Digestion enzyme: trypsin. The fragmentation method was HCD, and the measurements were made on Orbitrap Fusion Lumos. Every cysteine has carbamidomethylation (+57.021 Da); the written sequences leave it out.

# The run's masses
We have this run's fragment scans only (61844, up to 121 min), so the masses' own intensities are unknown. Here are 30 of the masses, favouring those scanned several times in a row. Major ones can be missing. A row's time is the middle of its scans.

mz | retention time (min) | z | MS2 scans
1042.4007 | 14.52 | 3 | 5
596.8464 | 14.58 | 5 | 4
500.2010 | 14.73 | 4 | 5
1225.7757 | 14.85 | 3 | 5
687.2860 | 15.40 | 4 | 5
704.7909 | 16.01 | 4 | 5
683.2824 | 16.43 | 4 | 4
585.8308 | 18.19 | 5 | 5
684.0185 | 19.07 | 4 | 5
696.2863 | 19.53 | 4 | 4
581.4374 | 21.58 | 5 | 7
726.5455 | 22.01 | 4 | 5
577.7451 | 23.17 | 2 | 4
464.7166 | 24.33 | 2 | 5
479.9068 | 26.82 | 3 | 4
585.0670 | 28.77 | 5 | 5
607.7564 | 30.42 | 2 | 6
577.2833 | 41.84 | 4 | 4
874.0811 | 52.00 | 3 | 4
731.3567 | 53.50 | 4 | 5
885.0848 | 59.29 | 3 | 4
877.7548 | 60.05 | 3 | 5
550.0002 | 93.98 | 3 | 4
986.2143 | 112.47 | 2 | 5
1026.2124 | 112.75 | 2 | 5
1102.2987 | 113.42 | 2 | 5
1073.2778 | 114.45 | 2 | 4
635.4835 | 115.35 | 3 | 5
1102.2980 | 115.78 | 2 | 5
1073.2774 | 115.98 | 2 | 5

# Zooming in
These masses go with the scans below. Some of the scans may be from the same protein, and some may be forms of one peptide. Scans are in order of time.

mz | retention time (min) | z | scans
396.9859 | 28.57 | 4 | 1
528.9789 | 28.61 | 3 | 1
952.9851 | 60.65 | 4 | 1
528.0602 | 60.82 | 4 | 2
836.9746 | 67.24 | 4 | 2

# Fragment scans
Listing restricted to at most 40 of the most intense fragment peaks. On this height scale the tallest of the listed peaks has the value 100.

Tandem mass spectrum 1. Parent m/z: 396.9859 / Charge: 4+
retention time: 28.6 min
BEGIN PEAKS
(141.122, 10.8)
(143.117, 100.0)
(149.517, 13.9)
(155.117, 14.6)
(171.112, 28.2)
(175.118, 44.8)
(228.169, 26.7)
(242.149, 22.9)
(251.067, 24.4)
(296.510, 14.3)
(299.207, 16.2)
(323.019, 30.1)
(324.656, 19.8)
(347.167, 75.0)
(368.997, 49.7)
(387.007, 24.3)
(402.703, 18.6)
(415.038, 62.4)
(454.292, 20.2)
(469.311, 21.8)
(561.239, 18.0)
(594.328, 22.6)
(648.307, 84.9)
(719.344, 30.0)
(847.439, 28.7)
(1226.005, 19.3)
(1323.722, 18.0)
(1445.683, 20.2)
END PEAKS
Fragment assignments: 143.117 a2+; 648.307 y6+; 347.167 y3+; 175.118 y1+; 719.344 y7+; 847.439 y8+; 171.112 b2+; 228.169 int. VK; 242.149 int. VAA; 594.328 y12++; 469.311 b10++; 324.656 y6++; 299.207 int. KVA
Top candidate: GIVKVAAVKAPGFGDR
ID confidence: 90%
Runners-up: nothing close

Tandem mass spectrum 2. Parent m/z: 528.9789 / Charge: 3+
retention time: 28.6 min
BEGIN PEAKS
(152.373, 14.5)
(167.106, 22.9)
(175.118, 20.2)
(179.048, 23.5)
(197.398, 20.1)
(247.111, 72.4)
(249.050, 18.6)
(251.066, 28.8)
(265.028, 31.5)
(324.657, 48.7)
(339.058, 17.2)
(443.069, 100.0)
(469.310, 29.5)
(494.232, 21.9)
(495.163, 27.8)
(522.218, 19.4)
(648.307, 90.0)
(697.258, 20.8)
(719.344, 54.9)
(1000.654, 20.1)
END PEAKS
The same neutral mass as scan 1, at another charge and at about the same time. Shared peaks include scan 1's b10++, y1+, y6+, y6++ and y7+.
Fragment assignments: 648.307 y6+; 719.344 y7+; 324.657 y6++; 469.310 b10++; 494.232 y4+; 175.118 y1+
Top candidate: GIVKVAAVKAPGFGDR
ID confidence: 90%
Runners-up: nothing close

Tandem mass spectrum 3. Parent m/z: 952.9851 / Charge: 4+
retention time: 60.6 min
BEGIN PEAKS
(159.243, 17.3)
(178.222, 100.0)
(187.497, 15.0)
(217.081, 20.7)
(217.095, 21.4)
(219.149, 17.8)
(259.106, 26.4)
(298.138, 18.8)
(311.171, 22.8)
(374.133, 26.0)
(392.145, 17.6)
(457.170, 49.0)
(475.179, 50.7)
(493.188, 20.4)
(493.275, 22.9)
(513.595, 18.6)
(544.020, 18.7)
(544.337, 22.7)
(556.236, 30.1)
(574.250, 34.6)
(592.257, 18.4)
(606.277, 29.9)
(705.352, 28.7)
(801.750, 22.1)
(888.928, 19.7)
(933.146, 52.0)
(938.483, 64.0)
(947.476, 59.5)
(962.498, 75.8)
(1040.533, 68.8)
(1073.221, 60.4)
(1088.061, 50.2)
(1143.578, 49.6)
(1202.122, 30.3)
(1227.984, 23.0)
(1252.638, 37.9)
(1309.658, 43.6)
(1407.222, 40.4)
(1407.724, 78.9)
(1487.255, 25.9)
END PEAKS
Fragment assignments: 1407.724 y25++ 13C; 938.483 y25+++; 1073.221 y29+++; 947.476 y8+; 475.179 b4-H2O+; 1088.061 y19++; 1143.578 y20-NH3++; 1407.222 y25++; 574.250 b5-H2O+; 606.277 y5+; 705.352 y6+; 259.106 b2-H2O+; 374.133 b3-H2O+; 493.275 int. HLLE; 311.171 int. PVN; 217.081 int. DT; 493.188 b4+; 888.928 y15-NH3++; 592.257 b5+; 392.145 b3+
Top candidate: EFDTVVFSAPVNTVQGPVKTQFGYHLLEVTSRQD
ID confidence: 60%
Runners-up: nothing close

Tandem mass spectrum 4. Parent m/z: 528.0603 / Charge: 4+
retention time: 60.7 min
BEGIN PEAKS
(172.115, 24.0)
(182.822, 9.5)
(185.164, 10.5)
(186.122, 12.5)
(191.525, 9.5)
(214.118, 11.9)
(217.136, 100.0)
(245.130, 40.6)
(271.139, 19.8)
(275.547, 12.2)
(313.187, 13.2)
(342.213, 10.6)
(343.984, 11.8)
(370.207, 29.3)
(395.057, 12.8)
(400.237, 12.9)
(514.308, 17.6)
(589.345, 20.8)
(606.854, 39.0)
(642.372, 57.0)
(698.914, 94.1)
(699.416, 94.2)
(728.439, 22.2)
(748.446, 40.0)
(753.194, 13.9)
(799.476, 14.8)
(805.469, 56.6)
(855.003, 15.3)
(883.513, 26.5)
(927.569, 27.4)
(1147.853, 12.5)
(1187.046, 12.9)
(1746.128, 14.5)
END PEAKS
Fragment assignments: 217.136 a2+; 699.416 y14++ 13C; 698.914 y14++; 642.372 y13++; 805.469 y16++; 245.130 b2+; 748.446 y15++; 606.854 y12++; 370.207 int. VGVN; 927.569 y9+; 883.513 y18++; 728.439 y7+; 589.345 y18+++; 271.139 int. GVN; 514.308 y5+; 855.003 y17++; 799.476 y8+; 313.187 int. VNV; 400.237 y8++; 186.122 int. KG; 214.118 int. VN
Top candidate: MLVGVNVLADAVKATLGPKGR
ID confidence: 99%
Runners-up: nothing close

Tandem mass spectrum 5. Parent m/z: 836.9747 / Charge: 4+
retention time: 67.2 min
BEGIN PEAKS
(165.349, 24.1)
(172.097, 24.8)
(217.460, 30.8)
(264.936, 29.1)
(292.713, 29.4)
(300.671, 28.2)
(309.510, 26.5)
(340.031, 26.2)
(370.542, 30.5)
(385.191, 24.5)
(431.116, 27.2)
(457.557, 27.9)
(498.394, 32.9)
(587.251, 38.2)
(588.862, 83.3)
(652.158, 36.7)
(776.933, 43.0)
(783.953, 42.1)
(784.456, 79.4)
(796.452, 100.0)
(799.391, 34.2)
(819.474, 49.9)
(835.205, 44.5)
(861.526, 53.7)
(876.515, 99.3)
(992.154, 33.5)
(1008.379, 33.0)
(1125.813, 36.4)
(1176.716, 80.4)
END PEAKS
Fragment assignments: 796.452 b8+; 588.862 y11++; 1176.716 y11+; 784.456 y14++ 13C; 819.474 y15++; 783.953 y14++; 587.251 int. PMTAGE
Top candidate: VGEGVQLLPMTAGEIVLAYNLPGNPKGLKLPR
ID confidence: 60%
Runners-up: nothing close

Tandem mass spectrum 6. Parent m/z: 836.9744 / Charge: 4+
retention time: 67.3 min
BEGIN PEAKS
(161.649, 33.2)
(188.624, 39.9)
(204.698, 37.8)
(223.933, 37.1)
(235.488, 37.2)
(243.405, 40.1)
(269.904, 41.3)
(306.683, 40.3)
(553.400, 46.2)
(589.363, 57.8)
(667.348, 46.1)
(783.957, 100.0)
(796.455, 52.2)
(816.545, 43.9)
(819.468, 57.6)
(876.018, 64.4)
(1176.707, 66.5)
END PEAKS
Fragment assignments: 783.957 y14++; 1176.707 y11+; 876.018 y16++; 819.468 y15++; 796.455 b8+
Top candidate: VGEGVQLLPMTAGEIVLAYNLPGNPKGLKLPR
ID confidence: 60%
Runners-up: nothing close

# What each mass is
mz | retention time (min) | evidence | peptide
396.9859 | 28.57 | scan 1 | GIVKVAAVKAPGFGDR
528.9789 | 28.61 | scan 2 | GIVKVAAVKAPGFGDR
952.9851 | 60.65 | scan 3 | EFDTVVFSAPVNTVQGPVKTQFGYHLLEVTSRQD (uncertain)
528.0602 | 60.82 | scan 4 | MLVGVNVLADAVKATLGPKGR
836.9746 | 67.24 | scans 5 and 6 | VGEGVQLLPMTAGEIVLAYNLPGNPKGLKLPR (uncertain)